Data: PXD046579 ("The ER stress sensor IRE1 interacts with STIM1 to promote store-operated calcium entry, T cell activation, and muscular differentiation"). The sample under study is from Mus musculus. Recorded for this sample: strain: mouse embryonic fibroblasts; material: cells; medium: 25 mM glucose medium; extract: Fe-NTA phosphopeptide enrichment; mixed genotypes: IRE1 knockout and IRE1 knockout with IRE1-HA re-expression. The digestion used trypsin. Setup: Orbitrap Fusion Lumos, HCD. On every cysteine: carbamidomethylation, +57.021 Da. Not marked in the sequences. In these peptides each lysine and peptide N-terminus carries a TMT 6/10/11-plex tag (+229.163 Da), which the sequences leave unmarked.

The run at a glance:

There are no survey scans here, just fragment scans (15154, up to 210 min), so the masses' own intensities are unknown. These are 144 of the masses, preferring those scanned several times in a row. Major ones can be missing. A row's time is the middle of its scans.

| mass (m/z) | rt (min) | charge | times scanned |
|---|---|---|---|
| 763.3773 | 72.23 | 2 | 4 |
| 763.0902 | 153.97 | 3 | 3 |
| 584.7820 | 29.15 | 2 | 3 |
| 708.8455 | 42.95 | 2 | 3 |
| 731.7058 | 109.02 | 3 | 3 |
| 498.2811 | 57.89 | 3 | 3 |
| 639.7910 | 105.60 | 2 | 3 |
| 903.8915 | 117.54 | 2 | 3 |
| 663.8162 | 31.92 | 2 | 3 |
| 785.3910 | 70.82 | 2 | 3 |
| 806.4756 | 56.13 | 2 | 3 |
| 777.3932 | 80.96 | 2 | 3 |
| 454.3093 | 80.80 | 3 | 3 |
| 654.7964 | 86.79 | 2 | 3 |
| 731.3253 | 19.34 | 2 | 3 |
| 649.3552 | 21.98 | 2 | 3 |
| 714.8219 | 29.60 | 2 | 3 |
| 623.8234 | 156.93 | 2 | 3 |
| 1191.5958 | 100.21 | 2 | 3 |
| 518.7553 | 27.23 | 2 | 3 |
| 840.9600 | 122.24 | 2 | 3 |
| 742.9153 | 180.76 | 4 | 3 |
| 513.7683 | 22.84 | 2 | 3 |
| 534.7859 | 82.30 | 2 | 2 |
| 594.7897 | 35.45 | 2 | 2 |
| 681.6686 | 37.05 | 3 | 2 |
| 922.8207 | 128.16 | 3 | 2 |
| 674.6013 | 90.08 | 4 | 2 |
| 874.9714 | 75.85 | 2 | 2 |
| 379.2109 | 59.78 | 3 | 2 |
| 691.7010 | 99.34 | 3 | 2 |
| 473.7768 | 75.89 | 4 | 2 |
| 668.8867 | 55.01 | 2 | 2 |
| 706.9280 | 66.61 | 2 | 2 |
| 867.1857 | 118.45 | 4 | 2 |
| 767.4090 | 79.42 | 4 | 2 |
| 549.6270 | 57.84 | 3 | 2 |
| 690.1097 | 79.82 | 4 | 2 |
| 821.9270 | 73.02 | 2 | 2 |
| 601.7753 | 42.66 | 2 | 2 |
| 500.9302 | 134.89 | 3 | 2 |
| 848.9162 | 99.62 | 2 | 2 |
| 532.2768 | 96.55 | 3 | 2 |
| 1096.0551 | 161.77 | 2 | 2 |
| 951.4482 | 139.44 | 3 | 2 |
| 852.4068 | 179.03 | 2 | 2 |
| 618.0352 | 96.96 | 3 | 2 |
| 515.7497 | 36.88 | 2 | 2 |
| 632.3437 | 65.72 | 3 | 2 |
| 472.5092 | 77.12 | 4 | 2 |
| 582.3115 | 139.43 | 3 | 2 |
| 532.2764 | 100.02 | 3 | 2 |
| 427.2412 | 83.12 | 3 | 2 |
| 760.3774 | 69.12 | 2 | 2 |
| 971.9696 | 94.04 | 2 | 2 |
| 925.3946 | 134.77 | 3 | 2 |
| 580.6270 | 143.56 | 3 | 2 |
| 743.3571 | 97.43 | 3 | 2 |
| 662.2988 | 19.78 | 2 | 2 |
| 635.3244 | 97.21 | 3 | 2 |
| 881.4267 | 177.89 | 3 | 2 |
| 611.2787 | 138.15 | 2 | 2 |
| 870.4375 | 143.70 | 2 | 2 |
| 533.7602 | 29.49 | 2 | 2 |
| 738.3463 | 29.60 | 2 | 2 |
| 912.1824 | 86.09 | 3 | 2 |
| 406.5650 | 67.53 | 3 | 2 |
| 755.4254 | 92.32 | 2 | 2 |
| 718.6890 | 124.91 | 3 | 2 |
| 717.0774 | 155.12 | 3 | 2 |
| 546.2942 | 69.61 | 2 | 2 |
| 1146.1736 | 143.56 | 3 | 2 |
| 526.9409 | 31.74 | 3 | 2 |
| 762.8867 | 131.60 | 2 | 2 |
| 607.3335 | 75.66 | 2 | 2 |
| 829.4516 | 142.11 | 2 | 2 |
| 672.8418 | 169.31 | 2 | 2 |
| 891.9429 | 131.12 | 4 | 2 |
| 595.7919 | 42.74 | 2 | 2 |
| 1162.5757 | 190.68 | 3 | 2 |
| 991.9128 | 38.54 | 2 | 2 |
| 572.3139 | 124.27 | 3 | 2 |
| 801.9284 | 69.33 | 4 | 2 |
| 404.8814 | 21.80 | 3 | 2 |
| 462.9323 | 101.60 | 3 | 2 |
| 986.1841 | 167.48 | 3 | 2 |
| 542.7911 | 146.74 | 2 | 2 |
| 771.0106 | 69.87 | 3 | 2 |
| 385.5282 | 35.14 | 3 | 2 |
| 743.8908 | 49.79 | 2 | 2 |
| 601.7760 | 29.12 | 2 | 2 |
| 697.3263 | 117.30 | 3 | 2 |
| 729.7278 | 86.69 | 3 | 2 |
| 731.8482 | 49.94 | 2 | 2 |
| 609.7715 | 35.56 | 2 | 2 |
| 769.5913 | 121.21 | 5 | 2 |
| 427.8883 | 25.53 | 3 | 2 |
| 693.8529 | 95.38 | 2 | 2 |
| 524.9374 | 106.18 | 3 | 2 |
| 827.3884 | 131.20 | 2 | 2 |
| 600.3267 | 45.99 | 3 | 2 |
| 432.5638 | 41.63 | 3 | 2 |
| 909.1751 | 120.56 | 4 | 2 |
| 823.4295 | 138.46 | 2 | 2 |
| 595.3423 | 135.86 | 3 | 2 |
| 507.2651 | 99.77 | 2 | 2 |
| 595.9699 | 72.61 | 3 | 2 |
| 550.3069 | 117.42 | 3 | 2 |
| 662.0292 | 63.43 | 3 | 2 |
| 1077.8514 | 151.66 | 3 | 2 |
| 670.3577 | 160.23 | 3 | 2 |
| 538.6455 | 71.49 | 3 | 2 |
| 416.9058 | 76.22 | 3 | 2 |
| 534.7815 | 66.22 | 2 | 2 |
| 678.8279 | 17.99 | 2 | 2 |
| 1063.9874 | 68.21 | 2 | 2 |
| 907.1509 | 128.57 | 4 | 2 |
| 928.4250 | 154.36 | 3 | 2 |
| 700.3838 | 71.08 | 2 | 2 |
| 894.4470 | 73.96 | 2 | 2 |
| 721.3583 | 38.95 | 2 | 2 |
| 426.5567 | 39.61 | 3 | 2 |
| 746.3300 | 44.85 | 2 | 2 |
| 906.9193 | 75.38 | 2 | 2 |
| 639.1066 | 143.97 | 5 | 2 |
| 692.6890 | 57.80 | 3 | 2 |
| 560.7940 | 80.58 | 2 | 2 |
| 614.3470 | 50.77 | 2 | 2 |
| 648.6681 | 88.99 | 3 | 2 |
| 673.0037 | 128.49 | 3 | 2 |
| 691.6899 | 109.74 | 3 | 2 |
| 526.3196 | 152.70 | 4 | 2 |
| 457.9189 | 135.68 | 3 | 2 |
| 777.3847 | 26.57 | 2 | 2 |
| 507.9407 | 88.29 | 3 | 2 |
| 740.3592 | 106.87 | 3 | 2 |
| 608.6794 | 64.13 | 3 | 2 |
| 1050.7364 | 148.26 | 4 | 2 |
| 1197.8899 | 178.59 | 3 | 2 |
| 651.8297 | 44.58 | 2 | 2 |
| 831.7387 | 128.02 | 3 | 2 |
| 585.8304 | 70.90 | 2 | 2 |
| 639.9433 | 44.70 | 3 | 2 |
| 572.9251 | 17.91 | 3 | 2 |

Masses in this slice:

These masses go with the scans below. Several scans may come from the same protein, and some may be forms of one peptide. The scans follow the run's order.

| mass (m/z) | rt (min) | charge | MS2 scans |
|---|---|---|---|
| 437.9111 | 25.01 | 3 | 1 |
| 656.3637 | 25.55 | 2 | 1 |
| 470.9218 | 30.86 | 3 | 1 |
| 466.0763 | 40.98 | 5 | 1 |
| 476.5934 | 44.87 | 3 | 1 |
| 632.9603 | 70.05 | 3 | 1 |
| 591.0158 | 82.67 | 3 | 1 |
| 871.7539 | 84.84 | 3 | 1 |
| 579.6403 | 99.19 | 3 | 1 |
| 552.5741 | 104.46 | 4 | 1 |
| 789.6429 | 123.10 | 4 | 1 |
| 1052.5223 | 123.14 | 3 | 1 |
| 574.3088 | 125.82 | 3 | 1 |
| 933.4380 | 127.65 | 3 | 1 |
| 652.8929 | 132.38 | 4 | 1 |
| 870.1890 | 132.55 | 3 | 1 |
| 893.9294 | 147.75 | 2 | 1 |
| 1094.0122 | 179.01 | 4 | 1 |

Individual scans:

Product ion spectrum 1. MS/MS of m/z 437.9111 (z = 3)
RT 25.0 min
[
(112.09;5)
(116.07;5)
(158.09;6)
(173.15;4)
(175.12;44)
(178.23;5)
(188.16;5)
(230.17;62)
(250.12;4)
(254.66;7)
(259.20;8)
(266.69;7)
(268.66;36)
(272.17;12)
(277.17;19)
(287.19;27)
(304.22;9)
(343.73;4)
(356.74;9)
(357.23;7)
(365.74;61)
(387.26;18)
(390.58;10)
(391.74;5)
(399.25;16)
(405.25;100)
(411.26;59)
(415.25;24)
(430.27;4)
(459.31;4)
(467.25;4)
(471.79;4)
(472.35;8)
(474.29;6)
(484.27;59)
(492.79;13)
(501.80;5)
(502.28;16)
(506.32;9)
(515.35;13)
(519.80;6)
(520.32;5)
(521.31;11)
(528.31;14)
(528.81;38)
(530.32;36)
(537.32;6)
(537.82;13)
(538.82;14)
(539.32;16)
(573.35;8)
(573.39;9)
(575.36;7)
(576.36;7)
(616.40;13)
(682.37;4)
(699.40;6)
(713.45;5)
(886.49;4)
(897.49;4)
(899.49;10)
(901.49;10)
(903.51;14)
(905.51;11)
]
Assignments: R-NH3 immonium (112.09) | y1-NH3 (158.09) | y1 (175.12) | tag ion (230.17) | a1 (259.20) | y2(2+) (266.69) | b1 (287.19) | y4-H2O(2+) (356.74) | y4-NH3(2+) (357.23) | y4(2+) (365.74) | a2 (387.26) | prec-H3PO4(3+) (405.25) | b2 (415.25) | int TK (459.31) | b3-H3PO4 (484.27) | y2-NH3 (515.35) | b6-H3PO4(2+) (520.32) | y3-NH3 (616.40) | b5-H3PO4 (682.37) | y4-NH3 (713.45)
Likeliest peptide: GQS(ph)PTKR
Estimated probability: 0.95
Next best: none close
Protein: E3 ubiquitin-protein ligase RBBP6 (Rbbp6, P97868)

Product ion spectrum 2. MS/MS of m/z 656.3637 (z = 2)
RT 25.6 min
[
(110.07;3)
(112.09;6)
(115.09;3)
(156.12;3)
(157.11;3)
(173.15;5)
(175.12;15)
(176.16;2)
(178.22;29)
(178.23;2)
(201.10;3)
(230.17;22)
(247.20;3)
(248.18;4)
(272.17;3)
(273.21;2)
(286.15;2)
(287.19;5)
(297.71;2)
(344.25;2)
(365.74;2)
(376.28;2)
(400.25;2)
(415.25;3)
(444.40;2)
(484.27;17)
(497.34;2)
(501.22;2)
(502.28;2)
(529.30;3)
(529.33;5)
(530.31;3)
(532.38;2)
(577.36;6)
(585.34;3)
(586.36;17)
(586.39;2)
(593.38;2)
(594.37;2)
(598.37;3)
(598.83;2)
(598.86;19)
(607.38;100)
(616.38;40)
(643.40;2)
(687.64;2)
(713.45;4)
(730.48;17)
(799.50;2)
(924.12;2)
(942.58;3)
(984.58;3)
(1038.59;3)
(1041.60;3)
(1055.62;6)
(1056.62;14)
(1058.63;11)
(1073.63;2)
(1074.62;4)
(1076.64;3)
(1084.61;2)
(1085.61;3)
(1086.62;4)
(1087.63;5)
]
Same neutral mass as scan 1, in a different charge state. Recurring here: scan 1's b1, b2, y1 and y4(2+).
Assignments: R-NH3 immonium (112.09) | y1-H2O (157.11) | y1 (175.12) | tag ion (230.17) | b1 (287.19) | y4(2+) (365.74) | y5-H3PO4(2+) (400.25) | b2 (415.25) | b3-H3PO4 (484.27) | y2 (532.38) | prec-H3PO4(2+) (607.38) | y4-NH3 (713.45) | y4 (730.48) | y5-H3PO4 (799.50)
Likeliest peptide: GQS(ph)PTKR
Estimated probability: 0.98
Next best: none close
Protein: E3 ubiquitin-protein ligase RBBP6 (Rbbp6, P97868)

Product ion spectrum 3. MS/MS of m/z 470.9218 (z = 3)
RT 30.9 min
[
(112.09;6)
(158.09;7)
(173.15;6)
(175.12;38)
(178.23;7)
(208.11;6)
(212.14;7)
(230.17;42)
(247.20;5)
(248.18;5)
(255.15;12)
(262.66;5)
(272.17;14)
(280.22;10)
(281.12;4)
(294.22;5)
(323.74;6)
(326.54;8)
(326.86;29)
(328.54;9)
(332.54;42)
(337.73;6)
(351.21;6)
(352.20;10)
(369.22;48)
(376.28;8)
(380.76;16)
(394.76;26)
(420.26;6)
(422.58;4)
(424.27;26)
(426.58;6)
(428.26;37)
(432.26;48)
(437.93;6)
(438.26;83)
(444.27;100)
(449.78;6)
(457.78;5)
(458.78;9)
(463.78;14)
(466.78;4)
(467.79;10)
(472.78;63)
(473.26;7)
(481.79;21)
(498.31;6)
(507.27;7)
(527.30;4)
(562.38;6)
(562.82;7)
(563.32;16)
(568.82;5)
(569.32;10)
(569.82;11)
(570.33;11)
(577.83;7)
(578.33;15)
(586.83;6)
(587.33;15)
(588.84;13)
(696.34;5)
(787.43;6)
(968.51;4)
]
Assignments: R-NH3 immonium (112.09) | y1-NH3 (158.09) | y1 (175.12) | tag ion (230.17) | y2-NH3 (255.15) | y2 (272.17) | b1(2+) (294.22) | b2(2+) (337.73) | y3-H2O (351.21) | y3-NH3 (352.20) | y3 (369.22) | b3(2+) (394.76) | b5-H3PO4(2+) (472.78)
Likeliest peptide: KSNSS(ph)PPR
Estimated probability: 0.95
Next best: none close
Protein: E3 ubiquitin-protein ligase RBBP6 (Rbbp6, P97868)

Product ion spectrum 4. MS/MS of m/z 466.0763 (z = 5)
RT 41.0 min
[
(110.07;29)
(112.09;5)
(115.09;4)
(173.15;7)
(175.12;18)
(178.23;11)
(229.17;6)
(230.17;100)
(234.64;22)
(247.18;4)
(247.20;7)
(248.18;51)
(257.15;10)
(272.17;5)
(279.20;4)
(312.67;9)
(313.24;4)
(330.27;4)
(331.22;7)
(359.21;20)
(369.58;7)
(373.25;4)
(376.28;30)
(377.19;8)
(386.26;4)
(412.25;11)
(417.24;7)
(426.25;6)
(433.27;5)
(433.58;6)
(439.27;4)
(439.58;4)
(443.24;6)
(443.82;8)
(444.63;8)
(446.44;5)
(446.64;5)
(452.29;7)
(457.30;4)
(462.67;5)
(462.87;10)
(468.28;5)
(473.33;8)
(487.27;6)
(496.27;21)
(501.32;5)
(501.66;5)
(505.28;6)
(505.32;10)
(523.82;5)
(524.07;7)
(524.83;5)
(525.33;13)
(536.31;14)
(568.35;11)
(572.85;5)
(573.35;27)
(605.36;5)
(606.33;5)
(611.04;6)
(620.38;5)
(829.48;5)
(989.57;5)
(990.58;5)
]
Assignments: H immonium (110.07) | tag ion (230.17) | b3(2+) (312.67) | a1 (331.22) | b1 (359.21) | y1 (376.28) | b4(2+) (377.19) | prec-NH3(5+) (462.67) | prec-NH3(5+) 13C (462.87) | a2 (468.28) | b2 (496.27) | y7(3+) (501.66) | y2 (505.32) | y5(2+) (524.83) | y8(3+) (525.33) | y9(3+) (568.35) | y6(2+) (573.35) | y10(3+) (611.04)
Likeliest peptide: EHQEAKPAKDEK
Estimated probability: 0.99
Next best: none close
Protein: E3 ubiquitin-protein ligase RBBP6 (Rbbp6, P97868)

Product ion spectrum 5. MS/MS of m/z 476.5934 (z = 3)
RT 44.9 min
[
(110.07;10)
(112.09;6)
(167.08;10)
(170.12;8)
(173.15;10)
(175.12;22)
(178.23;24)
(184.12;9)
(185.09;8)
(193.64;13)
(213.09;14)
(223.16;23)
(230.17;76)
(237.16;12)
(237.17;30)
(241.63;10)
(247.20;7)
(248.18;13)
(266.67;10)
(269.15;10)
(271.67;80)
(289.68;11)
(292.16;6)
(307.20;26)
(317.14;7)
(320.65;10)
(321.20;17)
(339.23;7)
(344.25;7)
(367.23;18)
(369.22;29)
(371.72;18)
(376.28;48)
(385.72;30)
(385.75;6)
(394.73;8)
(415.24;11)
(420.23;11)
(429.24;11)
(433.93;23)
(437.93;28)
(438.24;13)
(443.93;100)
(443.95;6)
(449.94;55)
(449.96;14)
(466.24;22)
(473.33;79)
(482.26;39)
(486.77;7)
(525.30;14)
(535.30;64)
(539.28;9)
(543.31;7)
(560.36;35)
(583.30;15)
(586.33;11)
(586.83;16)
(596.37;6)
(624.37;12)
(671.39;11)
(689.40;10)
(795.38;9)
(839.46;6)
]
Assignments: R-NH3 immonium (112.09) | b1(2+) (193.64) | tag ion (230.17) | b2(2+) (237.16) | y2(2+) (237.17) | b3-H3PO4(2+) (271.67) | b3(2+) (320.65) | b4-H3PO4(2+) (321.20) | y1 (376.28) | b5-H3PO4(2+) (385.72) | b6-H3PO4(2+) (429.24) | prec-H3PO4(3+) (443.93) | y2 (473.33) | y3 (560.36) | y4-H2O (671.39) | y4 (689.40)
Likeliest peptide: RSS(ph)VESPK
Estimated probability: 0.90
Next best: RS(ph)SVESPK, 0.10
Protein: Transcription factor HIVEP3 (Hivep3, A2A884)

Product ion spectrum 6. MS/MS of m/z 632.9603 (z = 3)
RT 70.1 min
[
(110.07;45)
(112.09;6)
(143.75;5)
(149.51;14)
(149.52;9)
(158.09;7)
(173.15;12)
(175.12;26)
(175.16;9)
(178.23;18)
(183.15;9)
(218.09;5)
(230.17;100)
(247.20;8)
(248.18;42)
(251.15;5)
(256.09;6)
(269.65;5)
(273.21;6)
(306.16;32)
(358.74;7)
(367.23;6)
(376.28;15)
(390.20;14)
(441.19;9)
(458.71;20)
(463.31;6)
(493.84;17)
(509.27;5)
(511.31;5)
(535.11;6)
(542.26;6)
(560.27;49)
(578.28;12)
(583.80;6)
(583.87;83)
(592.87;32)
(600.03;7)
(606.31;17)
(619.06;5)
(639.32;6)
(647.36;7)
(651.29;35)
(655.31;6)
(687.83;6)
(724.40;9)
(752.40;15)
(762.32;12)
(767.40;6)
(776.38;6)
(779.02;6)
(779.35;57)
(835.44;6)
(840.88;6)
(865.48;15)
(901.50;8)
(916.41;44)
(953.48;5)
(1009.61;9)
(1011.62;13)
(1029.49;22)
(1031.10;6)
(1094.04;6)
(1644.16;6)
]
Assignments: H immonium (110.07) | R-NH3 immonium (112.09) | y1-NH3 (158.09) | y1 (175.12) | tag ion (230.17) | b1 (390.20) | y7(2+) (458.71) | b3-H3PO4 (560.27) | y5 (651.29) | b9(2+) (687.83) | y6-NH3 (762.32) | y6 (779.35) | y7 (916.41) | y8 (1029.49)
Likeliest peptide: CST(ph)PLLHQQCTSR
Estimated probability: 0.75
Next best: CS(ph)TPLLHQQCTSR, 0.25
Protein: Chromodomain-helicase-DNA-binding protein 8 (Chd8, Q09XV5)

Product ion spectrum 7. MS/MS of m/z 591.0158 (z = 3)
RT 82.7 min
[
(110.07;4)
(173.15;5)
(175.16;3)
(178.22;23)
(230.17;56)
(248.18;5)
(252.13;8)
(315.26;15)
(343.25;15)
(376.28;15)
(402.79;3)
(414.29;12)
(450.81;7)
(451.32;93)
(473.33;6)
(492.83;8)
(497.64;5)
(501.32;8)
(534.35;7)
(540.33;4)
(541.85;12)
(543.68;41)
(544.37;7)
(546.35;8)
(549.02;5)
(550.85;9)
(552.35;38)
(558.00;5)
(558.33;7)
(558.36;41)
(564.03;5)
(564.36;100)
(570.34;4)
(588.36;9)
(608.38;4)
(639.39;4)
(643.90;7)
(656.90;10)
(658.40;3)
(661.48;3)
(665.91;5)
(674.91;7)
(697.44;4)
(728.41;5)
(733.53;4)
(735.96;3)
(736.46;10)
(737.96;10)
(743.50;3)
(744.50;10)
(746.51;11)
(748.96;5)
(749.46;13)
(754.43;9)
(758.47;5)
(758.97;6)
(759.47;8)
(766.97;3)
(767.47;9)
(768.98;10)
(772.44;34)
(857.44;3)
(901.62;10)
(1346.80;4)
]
Assignments: tag ion (230.17) | a1 (315.26) | b1 (343.25) | y1 (376.28) | y3(2+) (402.79) | b2 (414.29) | y4(2+) (451.32) | a3 (473.33) | y5-H3PO4(2+) (492.83) | b3 (501.32) | prec-H3PO4(3+) (558.36) | b4-H2O (570.34) | b4 (588.36) | y9-H3PO4(2+) (665.91) | y2 (733.53) | b6-H3PO4 (772.44) | y4 (901.62)
Likeliest peptide: IASSTT(ph)PAKK
Estimated probability: 0.95
Next best: none close
Protein: E3 ubiquitin-protein ligase RBBP6 (Rbbp6, P97868)

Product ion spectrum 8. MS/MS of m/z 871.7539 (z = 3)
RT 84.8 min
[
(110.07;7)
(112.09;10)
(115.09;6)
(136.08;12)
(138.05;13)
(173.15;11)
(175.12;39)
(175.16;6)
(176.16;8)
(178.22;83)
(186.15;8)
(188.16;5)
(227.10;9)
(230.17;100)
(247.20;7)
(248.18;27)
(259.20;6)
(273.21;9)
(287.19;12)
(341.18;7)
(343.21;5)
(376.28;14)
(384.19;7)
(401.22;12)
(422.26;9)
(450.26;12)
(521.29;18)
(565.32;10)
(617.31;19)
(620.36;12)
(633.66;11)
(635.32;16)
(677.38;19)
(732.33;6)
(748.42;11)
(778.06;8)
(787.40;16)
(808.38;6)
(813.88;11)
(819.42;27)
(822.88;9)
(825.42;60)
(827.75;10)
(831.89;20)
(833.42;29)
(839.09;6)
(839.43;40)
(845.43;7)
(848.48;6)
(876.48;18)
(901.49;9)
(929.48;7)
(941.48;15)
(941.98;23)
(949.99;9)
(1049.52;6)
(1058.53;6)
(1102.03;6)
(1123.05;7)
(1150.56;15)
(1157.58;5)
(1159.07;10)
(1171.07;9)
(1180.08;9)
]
Assignments: R-NH3 immonium (112.09) | Y immonium (136.08) | y1 (175.12) | tag ion (230.17) | a1 (259.20) | b1 (287.19) | y3-NH3 (384.19) | y3 (401.22) | a2 (422.26) | b2 (450.26) | b3 (521.29) | b9(2+) (565.32) | y5-H3PO4 (617.31) | b4 (620.36) | b5 (677.38) | y6-H3PO4 (732.33) | b6 (748.42) | prec-H3PO4(3+) (839.09) | a7 (848.48) | b7 (876.48) | b16-NH3(2+) (941.48) | b16-NH3(2+) 13C (941.98) | b16(2+) (949.99)
Likeliest peptide: GYAVGAQPRPSANREDFS(ph)PER
Estimated probability: 0.98
Next best: none close
Protein: E3 ubiquitin-protein ligase RBBP6 (Rbbp6, P97868)

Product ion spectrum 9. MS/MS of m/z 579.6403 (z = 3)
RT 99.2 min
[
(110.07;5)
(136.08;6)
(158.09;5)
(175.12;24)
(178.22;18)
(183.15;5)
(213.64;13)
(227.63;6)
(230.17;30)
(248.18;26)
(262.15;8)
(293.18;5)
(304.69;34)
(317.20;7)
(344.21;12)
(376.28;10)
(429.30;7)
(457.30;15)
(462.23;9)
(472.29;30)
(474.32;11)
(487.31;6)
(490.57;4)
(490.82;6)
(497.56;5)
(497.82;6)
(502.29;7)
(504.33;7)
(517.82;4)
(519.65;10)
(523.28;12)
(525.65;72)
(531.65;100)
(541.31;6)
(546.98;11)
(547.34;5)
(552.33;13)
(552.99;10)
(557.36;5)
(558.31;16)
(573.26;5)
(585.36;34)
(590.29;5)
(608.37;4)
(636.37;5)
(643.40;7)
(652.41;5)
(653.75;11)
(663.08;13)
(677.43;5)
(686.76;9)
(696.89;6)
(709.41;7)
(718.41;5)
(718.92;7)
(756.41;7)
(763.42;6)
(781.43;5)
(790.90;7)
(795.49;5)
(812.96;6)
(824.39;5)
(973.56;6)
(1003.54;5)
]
Assignments: y1-NH3 (158.09) | y1 (175.12) | tag ion (230.17) | b1 (344.21) | a2 (429.30) | b2 (457.30) | y4 (472.29) | y5-H3PO4 (541.31) | prec-H3PO4(3+) (546.98) | a3 (557.36) | prec-CH4SO(3+) (558.31) | b3 (585.36) | b5 (795.49)
Likeliest peptide: NLQPLM(ox)RS(ph)PISR
Estimated probability: 0.98
Next best: none close
Protein: E3 ubiquitin-protein ligase RBBP6 (Rbbp6, P97868)

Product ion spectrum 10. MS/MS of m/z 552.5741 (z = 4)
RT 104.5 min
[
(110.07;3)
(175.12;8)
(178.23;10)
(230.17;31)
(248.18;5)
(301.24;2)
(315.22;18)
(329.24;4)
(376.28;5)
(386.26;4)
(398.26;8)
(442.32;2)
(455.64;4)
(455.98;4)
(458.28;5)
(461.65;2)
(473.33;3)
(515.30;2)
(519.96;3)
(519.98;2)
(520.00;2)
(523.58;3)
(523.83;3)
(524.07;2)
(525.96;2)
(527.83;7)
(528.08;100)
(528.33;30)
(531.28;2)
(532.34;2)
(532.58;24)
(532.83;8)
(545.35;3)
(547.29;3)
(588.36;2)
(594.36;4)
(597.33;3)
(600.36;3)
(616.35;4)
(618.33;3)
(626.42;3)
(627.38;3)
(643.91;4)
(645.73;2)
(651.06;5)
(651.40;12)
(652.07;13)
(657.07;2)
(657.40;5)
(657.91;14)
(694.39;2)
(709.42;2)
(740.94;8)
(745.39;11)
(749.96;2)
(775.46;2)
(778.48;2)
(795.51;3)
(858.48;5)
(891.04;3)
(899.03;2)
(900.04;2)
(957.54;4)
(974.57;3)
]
Assignments: y1 (175.12) | tag ion (230.17) | a1 (301.24) | y3(2+) (315.22) | b1 (329.24) | y5-H3PO4(2+) (398.26) | b2 (458.28) | b3 (515.30) | prec-H3PO4(4+) (528.08) | prec-H3PO4(4+) 13C (528.33) | a4 (588.36) | b4 (616.35) | y7-H3PO4(2+) (626.42) | b8(2+) (657.91) | b10-H3PO4(2+) (740.94) | b5 (745.39) | y5-H3PO4 (795.51) | b6 (858.48) | y12-H3PO4(2+) (891.04) | b7 (957.54)
Likeliest peptide: VEGTEIVKPS(ph)PKR
Estimated probability: 0.99
Next best: none close
Protein: E3 ubiquitin-protein ligase RBBP6 (Rbbp6, P97868)

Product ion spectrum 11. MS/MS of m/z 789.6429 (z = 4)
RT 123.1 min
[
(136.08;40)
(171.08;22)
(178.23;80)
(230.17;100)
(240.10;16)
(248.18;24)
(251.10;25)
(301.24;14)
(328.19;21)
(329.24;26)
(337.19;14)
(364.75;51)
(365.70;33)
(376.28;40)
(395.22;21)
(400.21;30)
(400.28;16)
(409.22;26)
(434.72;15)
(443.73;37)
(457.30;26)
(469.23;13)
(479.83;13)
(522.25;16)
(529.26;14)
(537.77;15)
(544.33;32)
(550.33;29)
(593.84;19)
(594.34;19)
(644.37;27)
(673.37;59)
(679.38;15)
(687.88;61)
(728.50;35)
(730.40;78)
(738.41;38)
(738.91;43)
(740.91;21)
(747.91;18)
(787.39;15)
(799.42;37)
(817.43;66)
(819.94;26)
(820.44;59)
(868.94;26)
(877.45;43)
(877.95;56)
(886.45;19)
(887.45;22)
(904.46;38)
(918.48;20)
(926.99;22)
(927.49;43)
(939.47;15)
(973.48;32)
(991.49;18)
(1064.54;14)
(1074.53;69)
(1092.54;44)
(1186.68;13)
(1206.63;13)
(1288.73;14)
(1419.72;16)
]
Assignments: Y immonium (136.08) | tag ion (230.17) | a1 (301.24) | int LVD (328.19) | b1 (329.24) | y4(2+) (364.75) | y1 (376.28) | b2 (400.28) | b3 (457.30) | b4 (544.33) | y9-H3PO4(2+) (550.33) | y10-H3PO4(2+) (593.84) | y10-H3PO4(2+) 13C (594.34) | y11-H3PO4(2+) (644.37) | b5 (673.37) | y12-H3PO4(2+) (687.88) | y4 (728.50) | b6 (730.40) | y13-H3PO4(2+) (738.41) | y13-H3PO4(2+) 13C (738.91) | y13(2+) (787.39) | b7-H2O (799.42) | b7 (817.43) | y14-H3PO4(2+) (819.94) | y15-H3PO4(2+) (877.45) | y15-H3PO4(2+) 13C (877.95) | b8-H2O (886.45) | b8 (904.46) | y16-H3PO4(2+) (926.99) | y16-H3PO4(2+) 13C (927.49) | b9-H2O (973.48) | b9 (991.49) | a10 (1064.54) | b10-H2O (1074.53) | b10 (1092.54) | y10-H3PO4 (1186.68) | b13 (1419.72)
Likeliest peptide: VAGSEGSSSTLVDYTSTSSTGGS(ph)PVRK
Estimated probability: 0.55
Next best: VAGSEGSSSTLVDYTSTSS(ph)TGGSPVRK, 0.25; VAGSEGSSSTLVDYTSTSST(ph)GGSPVRK, 0.15
Protein: E3 ubiquitin-protein ligase RBBP6 (Rbbp6, P97868)

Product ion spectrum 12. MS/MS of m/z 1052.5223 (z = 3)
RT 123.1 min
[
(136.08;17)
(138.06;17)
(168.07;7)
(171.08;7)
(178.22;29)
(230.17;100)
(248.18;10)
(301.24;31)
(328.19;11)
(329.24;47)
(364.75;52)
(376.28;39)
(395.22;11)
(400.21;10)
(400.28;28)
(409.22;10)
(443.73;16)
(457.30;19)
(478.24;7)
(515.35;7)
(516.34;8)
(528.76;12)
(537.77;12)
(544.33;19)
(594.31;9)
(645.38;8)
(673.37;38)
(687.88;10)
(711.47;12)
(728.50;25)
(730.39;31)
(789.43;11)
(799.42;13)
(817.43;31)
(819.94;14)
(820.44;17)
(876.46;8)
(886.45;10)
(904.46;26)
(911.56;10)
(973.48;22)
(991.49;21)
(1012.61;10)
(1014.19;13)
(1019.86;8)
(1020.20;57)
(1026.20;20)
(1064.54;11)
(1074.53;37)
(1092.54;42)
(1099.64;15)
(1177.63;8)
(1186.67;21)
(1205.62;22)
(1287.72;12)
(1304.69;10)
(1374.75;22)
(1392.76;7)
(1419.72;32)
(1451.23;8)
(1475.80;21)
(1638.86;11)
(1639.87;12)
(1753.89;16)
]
Assignments: Y immonium (136.08) | tag ion (230.17) | a1 (301.24) | int LVD (328.19) | b1 (329.24) | y4(2+) (364.75) | y1 (376.28) | b2 (400.28) | b3 (457.30) | y2-NH3 (515.35) | a4 (516.34) | b4 (544.33) | a5 (645.38) | b5 (673.37) | y12-H3PO4(2+) (687.88) | y4-NH3 (711.47) | y4 (728.50) | b6 (730.39) | a7 (789.43) | b7-H2O (799.42) | b7 (817.43) | y14-H3PO4(2+) (819.94) | y14-H3PO4(2+) 13C (820.44) | a8 (876.46) | b8-H2O (886.45) | b8 (904.46) | y7-H3PO4 (911.56) | b9-H2O (973.48) | b9 (991.49) | y8-H3PO4 (1012.61) | prec-H3PO4(3+) (1019.86) | a10 (1064.54) | b10-H2O (1074.53) | b10 (1092.54) | y9-H3PO4 (1099.64) | a11 (1177.63) | y10-H3PO4 (1186.67) | b11 (1205.62) | y11-H3PO4 (1287.72) | b12 (1304.69) | y12-H3PO4 (1374.75) | b13 (1419.72) | y13-H3PO4 (1475.80) | y14-H3PO4 (1638.86) | y14-H3PO4 13C (1639.87) | y15-H3PO4 (1753.89)
Likeliest peptide: VAGSEGSSSTLVDYTSTSSTGGS(ph)PVRK
Estimated probability: 0.98
Next best: none close
Protein: E3 ubiquitin-protein ligase RBBP6 (Rbbp6, P97868)

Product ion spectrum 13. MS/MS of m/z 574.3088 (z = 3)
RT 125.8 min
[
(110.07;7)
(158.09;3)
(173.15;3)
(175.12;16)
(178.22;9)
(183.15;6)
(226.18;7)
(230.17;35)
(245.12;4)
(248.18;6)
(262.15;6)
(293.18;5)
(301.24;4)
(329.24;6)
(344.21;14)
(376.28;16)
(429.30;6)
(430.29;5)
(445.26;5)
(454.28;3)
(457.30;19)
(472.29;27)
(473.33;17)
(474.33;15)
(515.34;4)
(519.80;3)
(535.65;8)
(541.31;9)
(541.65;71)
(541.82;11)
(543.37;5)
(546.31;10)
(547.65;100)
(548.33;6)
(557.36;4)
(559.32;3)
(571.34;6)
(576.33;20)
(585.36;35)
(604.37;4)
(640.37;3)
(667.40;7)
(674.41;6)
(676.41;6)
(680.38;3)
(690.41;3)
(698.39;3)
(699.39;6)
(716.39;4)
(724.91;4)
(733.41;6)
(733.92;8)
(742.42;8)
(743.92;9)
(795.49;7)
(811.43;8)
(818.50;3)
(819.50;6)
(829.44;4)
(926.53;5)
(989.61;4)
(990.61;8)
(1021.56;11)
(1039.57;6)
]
Relative to scan 9, this peptide measures about 15.99 Da lighter. Shared peaks include that scan's b1, b2, b3, b5, y1 and y4.
Assignments: y1-NH3 (158.09) | y1 (175.12) | tag ion (230.17) | y2-NH3 (245.12) | y2 (262.15) | b1 (344.21) | a2 (429.30) | y4-H2O (454.28) | b2 (457.30) | y4 (472.29) | y9-H3PO4(2+) (519.80) | y5-H3PO4 (541.31) | prec-H3PO4(3+) (541.65) | b7(2+) (541.82) | a3 (557.36) | b8-H3PO4(2+) (576.33) | b3 (585.36) | y11-H3PO4(2+) (640.37) | b11-H3PO4(2+) (724.91) | b5 (795.49) | b6 (926.53)
Likeliest peptide: NLQPLMRS(ph)PISR
Estimated probability: 0.99
Next best: none close
Protein: E3 ubiquitin-protein ligase RBBP6 (Rbbp6, P97868)

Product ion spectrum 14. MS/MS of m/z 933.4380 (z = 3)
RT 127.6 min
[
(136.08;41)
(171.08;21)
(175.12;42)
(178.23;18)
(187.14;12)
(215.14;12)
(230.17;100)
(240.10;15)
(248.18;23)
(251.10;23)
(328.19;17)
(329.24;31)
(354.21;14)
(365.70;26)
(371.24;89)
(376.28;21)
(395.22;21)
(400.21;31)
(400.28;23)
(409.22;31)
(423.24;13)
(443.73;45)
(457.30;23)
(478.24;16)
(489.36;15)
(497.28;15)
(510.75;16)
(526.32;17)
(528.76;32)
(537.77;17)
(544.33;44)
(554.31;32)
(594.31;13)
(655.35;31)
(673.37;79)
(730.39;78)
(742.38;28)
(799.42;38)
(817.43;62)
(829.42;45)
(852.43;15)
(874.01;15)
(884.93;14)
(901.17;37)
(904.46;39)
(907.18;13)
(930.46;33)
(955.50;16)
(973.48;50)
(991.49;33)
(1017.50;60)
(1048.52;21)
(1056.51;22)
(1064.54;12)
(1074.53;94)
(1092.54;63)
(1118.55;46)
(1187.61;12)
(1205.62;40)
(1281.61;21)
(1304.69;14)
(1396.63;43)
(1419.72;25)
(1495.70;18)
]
Compared with scan 12, this peptide measures about 357.25 Da lighter. The peaks in common include scan 12's b6, b7, b8, b9, b10, b11, b12 and b13. Moved by the same mass: that scan's y4 to 371.24 (y3 here).
Assignments: Y immonium (136.08) | y1 (175.12) | int TL-CO (187.14) | int TL (215.14) | tag ion (230.17) | int LVD (328.19) | b1 (329.24) | y3-NH3 (354.21) | y3 (371.24) | b2 (400.28) | b3 (457.30) | y5-H3PO4 (497.28) | b4-H2O (526.32) | b4 (544.33) | y6-H3PO4 (554.31) | b5 (673.37) | b6 (730.39) | y8-H3PO4 (742.38) | b7-H2O (799.42) | b7 (817.43) | y9-H3PO4 (829.42) | b8 (904.46) | y10-H3PO4 (930.46) | b9-H2O (973.48) | b9 (991.49) | y11-H3PO4 (1017.50) | a10 (1064.54) | b10-H2O (1074.53) | b10 (1092.54) | y12-H3PO4 (1118.55) | b11-H2O (1187.61) | b11 (1205.62) | y13-H3PO4 (1281.61) | b12 (1304.69) | y14-H3PO4 (1396.63) | b13 (1419.72) | y15-H3PO4 (1495.70)
Likeliest peptide: VAGSEGSSSTLVDYTSTSSTGGS(ph)PVR
Estimated probability: 0.99
Next best: none close
Protein: E3 ubiquitin-protein ligase RBBP6 (Rbbp6, P97868)

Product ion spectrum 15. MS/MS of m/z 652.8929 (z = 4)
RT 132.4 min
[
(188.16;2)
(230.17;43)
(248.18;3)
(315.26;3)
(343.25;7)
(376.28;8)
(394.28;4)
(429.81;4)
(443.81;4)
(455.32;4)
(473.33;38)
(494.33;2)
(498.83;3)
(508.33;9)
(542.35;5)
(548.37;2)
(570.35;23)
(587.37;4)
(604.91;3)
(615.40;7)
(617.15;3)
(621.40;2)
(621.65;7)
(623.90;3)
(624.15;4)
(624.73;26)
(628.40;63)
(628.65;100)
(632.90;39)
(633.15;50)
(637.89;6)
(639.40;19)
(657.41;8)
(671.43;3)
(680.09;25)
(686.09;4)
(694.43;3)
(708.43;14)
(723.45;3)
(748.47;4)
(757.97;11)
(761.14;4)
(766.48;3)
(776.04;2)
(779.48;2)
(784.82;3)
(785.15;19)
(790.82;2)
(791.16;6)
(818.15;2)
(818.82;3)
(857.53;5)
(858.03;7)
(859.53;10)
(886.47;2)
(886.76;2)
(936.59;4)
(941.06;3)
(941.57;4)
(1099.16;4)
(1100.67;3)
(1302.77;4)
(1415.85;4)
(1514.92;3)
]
Assignments: tag ion (230.17) | a1 (315.26) | b1 (343.25) | y1 (376.28) | b3(2+) (394.28) | b4(2+) (443.81) | y2-H2O (455.32) | y2 (473.33) | y5-H3PO4(2+) (498.83) | b5(2+) (508.33) | y3-H3PO4 (542.35) | y6-H3PO4(2+) (548.37) | b7(2+) (587.37) | y7-H3PO4(2+) (604.91) | b11(3+) (624.73) | prec-H3PO4(4+) (628.40) | prec-H3PO4(4+) 13C (628.65) | y4-H3PO4 (639.40) | b9(2+) (708.43) | y10-H3PO4(2+) (748.47) | b10(2+) (757.97) | b11(2+) (936.59) | b8 (1302.77) | b9 (1415.85) | b10 (1514.92)
Likeliest peptide: ISKVEGTEIVKPS(ph)PK
Estimated probability: 0.99
Next best: none close
Protein: E3 ubiquitin-protein ligase RBBP6 (Rbbp6, P97868)

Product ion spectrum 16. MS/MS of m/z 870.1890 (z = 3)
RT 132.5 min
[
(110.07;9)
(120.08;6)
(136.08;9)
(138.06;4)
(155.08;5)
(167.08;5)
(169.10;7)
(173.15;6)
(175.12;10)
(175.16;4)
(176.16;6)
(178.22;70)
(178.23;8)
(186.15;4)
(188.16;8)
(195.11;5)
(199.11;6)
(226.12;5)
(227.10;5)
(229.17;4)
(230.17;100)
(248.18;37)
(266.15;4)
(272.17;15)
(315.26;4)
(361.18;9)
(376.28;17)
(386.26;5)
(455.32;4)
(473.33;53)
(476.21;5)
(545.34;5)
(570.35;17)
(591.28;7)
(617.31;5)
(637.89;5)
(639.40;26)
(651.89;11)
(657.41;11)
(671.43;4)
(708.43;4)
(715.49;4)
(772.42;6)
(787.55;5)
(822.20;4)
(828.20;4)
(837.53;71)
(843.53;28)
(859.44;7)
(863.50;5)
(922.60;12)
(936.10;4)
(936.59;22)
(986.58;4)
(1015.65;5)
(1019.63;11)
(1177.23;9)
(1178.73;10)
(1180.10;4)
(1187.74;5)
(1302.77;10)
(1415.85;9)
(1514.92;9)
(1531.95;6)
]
The same neutral mass as scan 15, at another charge and at about the same time. Recurring here: that scan's b8, b9, b9(2+), b10, b11(2+), y1 and y2.
Assignments: tag ion (230.17) | a1 (315.26) | y1 (376.28) | y2-H2O (455.32) | y2 (473.33) | y4-H3PO4 (639.40) | b8(2+) (651.89) | b9(2+) (708.43) | b3 (787.55) | prec-H3PO4(3+) (837.53) | b11(2+) (936.59) | b5 (1015.65) | b13-H3PO4(2+) (1019.63) | b8 (1302.77) | b9 (1415.85) | b10 (1514.92)
Likeliest peptide: ISKVEGTEIVKPS(ph)PK
Estimated probability: 0.99
Next best: none close
Protein: E3 ubiquitin-protein ligase RBBP6 (Rbbp6, P97868)

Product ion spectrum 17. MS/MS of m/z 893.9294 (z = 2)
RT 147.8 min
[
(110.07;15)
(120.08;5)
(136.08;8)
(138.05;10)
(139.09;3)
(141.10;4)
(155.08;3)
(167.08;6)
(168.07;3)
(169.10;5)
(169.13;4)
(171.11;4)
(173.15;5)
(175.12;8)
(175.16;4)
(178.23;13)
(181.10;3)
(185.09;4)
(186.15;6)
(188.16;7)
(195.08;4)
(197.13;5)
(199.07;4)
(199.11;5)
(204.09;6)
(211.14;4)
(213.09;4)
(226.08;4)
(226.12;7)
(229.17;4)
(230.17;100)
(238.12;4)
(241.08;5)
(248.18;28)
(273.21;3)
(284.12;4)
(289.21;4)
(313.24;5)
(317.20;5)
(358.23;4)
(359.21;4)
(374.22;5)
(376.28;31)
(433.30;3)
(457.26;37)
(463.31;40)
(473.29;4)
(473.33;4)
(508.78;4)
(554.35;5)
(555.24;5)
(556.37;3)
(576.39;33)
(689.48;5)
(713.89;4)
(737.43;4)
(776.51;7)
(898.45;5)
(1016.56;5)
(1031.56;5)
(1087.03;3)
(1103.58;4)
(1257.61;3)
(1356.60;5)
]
Assignments: H immonium (110.07) | F immonium (120.08) | tag ion (230.17) | a1 (289.21) | b1 (317.20) | y1 (376.28) | y2 (433.30) | b3-H3PO4 (457.26) | b3 (555.24)
Likeliest peptide: SAS(ph)FDREDHGK
Estimated probability: 0.90
Next best: none close
Protein: Transcription factor HIVEP3 (Hivep3, A2A884)

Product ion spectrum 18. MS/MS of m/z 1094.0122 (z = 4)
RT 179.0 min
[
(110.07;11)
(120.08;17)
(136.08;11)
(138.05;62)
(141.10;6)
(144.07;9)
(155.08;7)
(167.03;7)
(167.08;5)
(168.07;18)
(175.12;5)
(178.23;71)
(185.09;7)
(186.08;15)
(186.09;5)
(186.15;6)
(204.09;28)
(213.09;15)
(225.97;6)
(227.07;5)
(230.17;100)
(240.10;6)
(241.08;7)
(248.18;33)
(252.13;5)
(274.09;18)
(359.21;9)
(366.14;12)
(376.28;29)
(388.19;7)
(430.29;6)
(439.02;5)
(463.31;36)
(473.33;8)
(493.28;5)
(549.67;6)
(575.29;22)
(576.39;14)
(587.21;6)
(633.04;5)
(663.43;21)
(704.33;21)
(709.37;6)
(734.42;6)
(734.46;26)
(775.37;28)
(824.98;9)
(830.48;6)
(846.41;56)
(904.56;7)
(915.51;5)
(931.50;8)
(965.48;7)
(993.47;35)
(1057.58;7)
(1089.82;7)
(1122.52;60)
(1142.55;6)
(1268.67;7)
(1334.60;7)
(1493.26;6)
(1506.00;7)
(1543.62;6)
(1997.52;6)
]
Assignments: F immonium (120.08) | Y immonium (136.08) | int PD-CO (185.09) | int PD (213.09) | tag ion (230.17) | b1 (359.21) | y1 (376.28) | y2 (463.31) | b3 (575.29) | y3 (576.39) | y4 (663.43) | b4 (704.33) | y5 (734.46) | b5 (775.37) | y11(2+) (824.98) | b6 (846.41) | y7 (904.56) | a7 (965.48) | b7 (993.47) | b8 (1122.52) | y20-NH3(2+) (1268.67) | b10 (1334.60)
Likeliest peptide: ETDEAAFEPDY(ph)NESDSESNVSVKEEEAVASISK
Estimated probability: 0.25
Next best: ETDEAAFEPDYNES(ph)DSESNVSVKEEEAVASISK, 0.20; ETDEAAFEPDYNESDS(ph)ESNVSVKEEEAVASISK, 0.15; ETDEAAFEPDYNESDSES(ph)NVSVKEEEAVASISK, 0.15; another sequence or form, 0.25
Protein: E3 ubiquitin-protein ligase RBBP6 (Rbbp6, P97868), if the peptide is right

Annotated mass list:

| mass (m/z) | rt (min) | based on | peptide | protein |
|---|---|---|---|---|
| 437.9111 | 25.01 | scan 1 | GQS(ph)PTKR | Rbbp6 |
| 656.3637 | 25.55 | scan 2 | GQS(ph)PTKR | Rbbp6 |
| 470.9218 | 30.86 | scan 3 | KSNSS(ph)PPR | Rbbp6 |
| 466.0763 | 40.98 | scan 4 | EHQEAKPAKDEK | Rbbp6 |
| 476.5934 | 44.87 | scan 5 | RSS(ph)VESPK (site uncertain) | Hivep3 |
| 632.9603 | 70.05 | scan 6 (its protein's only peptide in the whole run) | CST(ph)PLLHQQCTSR (site uncertain) | Chd8 (rests on one peptide) |
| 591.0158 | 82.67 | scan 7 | IASSTT(ph)PAKK | Rbbp6 |
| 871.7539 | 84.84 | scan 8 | GYAVGAQPRPSANREDFS(ph)PER | Rbbp6 |
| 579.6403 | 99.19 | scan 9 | NLQPLM(ox)RS(ph)PISR | Rbbp6 |
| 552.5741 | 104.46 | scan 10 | VEGTEIVKPS(ph)PKR | Rbbp6 |
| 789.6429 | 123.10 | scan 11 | VAGSEGSSSTLVDYTSTSSTGGS(ph)PVRK (site uncertain) | Rbbp6 |
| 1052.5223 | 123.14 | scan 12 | VAGSEGSSSTLVDYTSTSSTGGS(ph)PVRK | Rbbp6 |
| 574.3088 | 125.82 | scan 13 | NLQPLMRS(ph)PISR | Rbbp6 |
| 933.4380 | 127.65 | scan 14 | VAGSEGSSSTLVDYTSTSSTGGS(ph)PVR | Rbbp6 |
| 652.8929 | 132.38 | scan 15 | ISKVEGTEIVKPS(ph)PK | Rbbp6 |
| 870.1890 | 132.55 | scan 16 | ISKVEGTEIVKPS(ph)PK | Rbbp6 |
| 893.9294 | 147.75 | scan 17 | SAS(ph)FDREDHGK | Hivep3 |
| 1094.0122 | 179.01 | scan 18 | ETDEAAFEPDY(ph)NESDSESNVSVKEEEAVASISK (only a guess) | Rbbp6, if the peptide is right |

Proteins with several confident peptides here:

- Scans 1, 2, 3, 4, 7, 8, 9, 10, 11, 12, 13, 14, 15 and 16: 10 peptides of E3 ubiquitin-protein ligase RBBP6 (Rbbp6, P97868). These scans cover residues 354-365, 779-785, 845-865, 1099-1110, 1167-1182, 1200-1209, 1256-1282 and 1531-1538 of its 1790 residues. Scan 18 may belong here too.
- Scans 5 and 17: 2 peptides of Transcription factor HIVEP3 (Hivep3, A2A884). These scans cover residues 487-494 and 928-938 of its 2348 residues.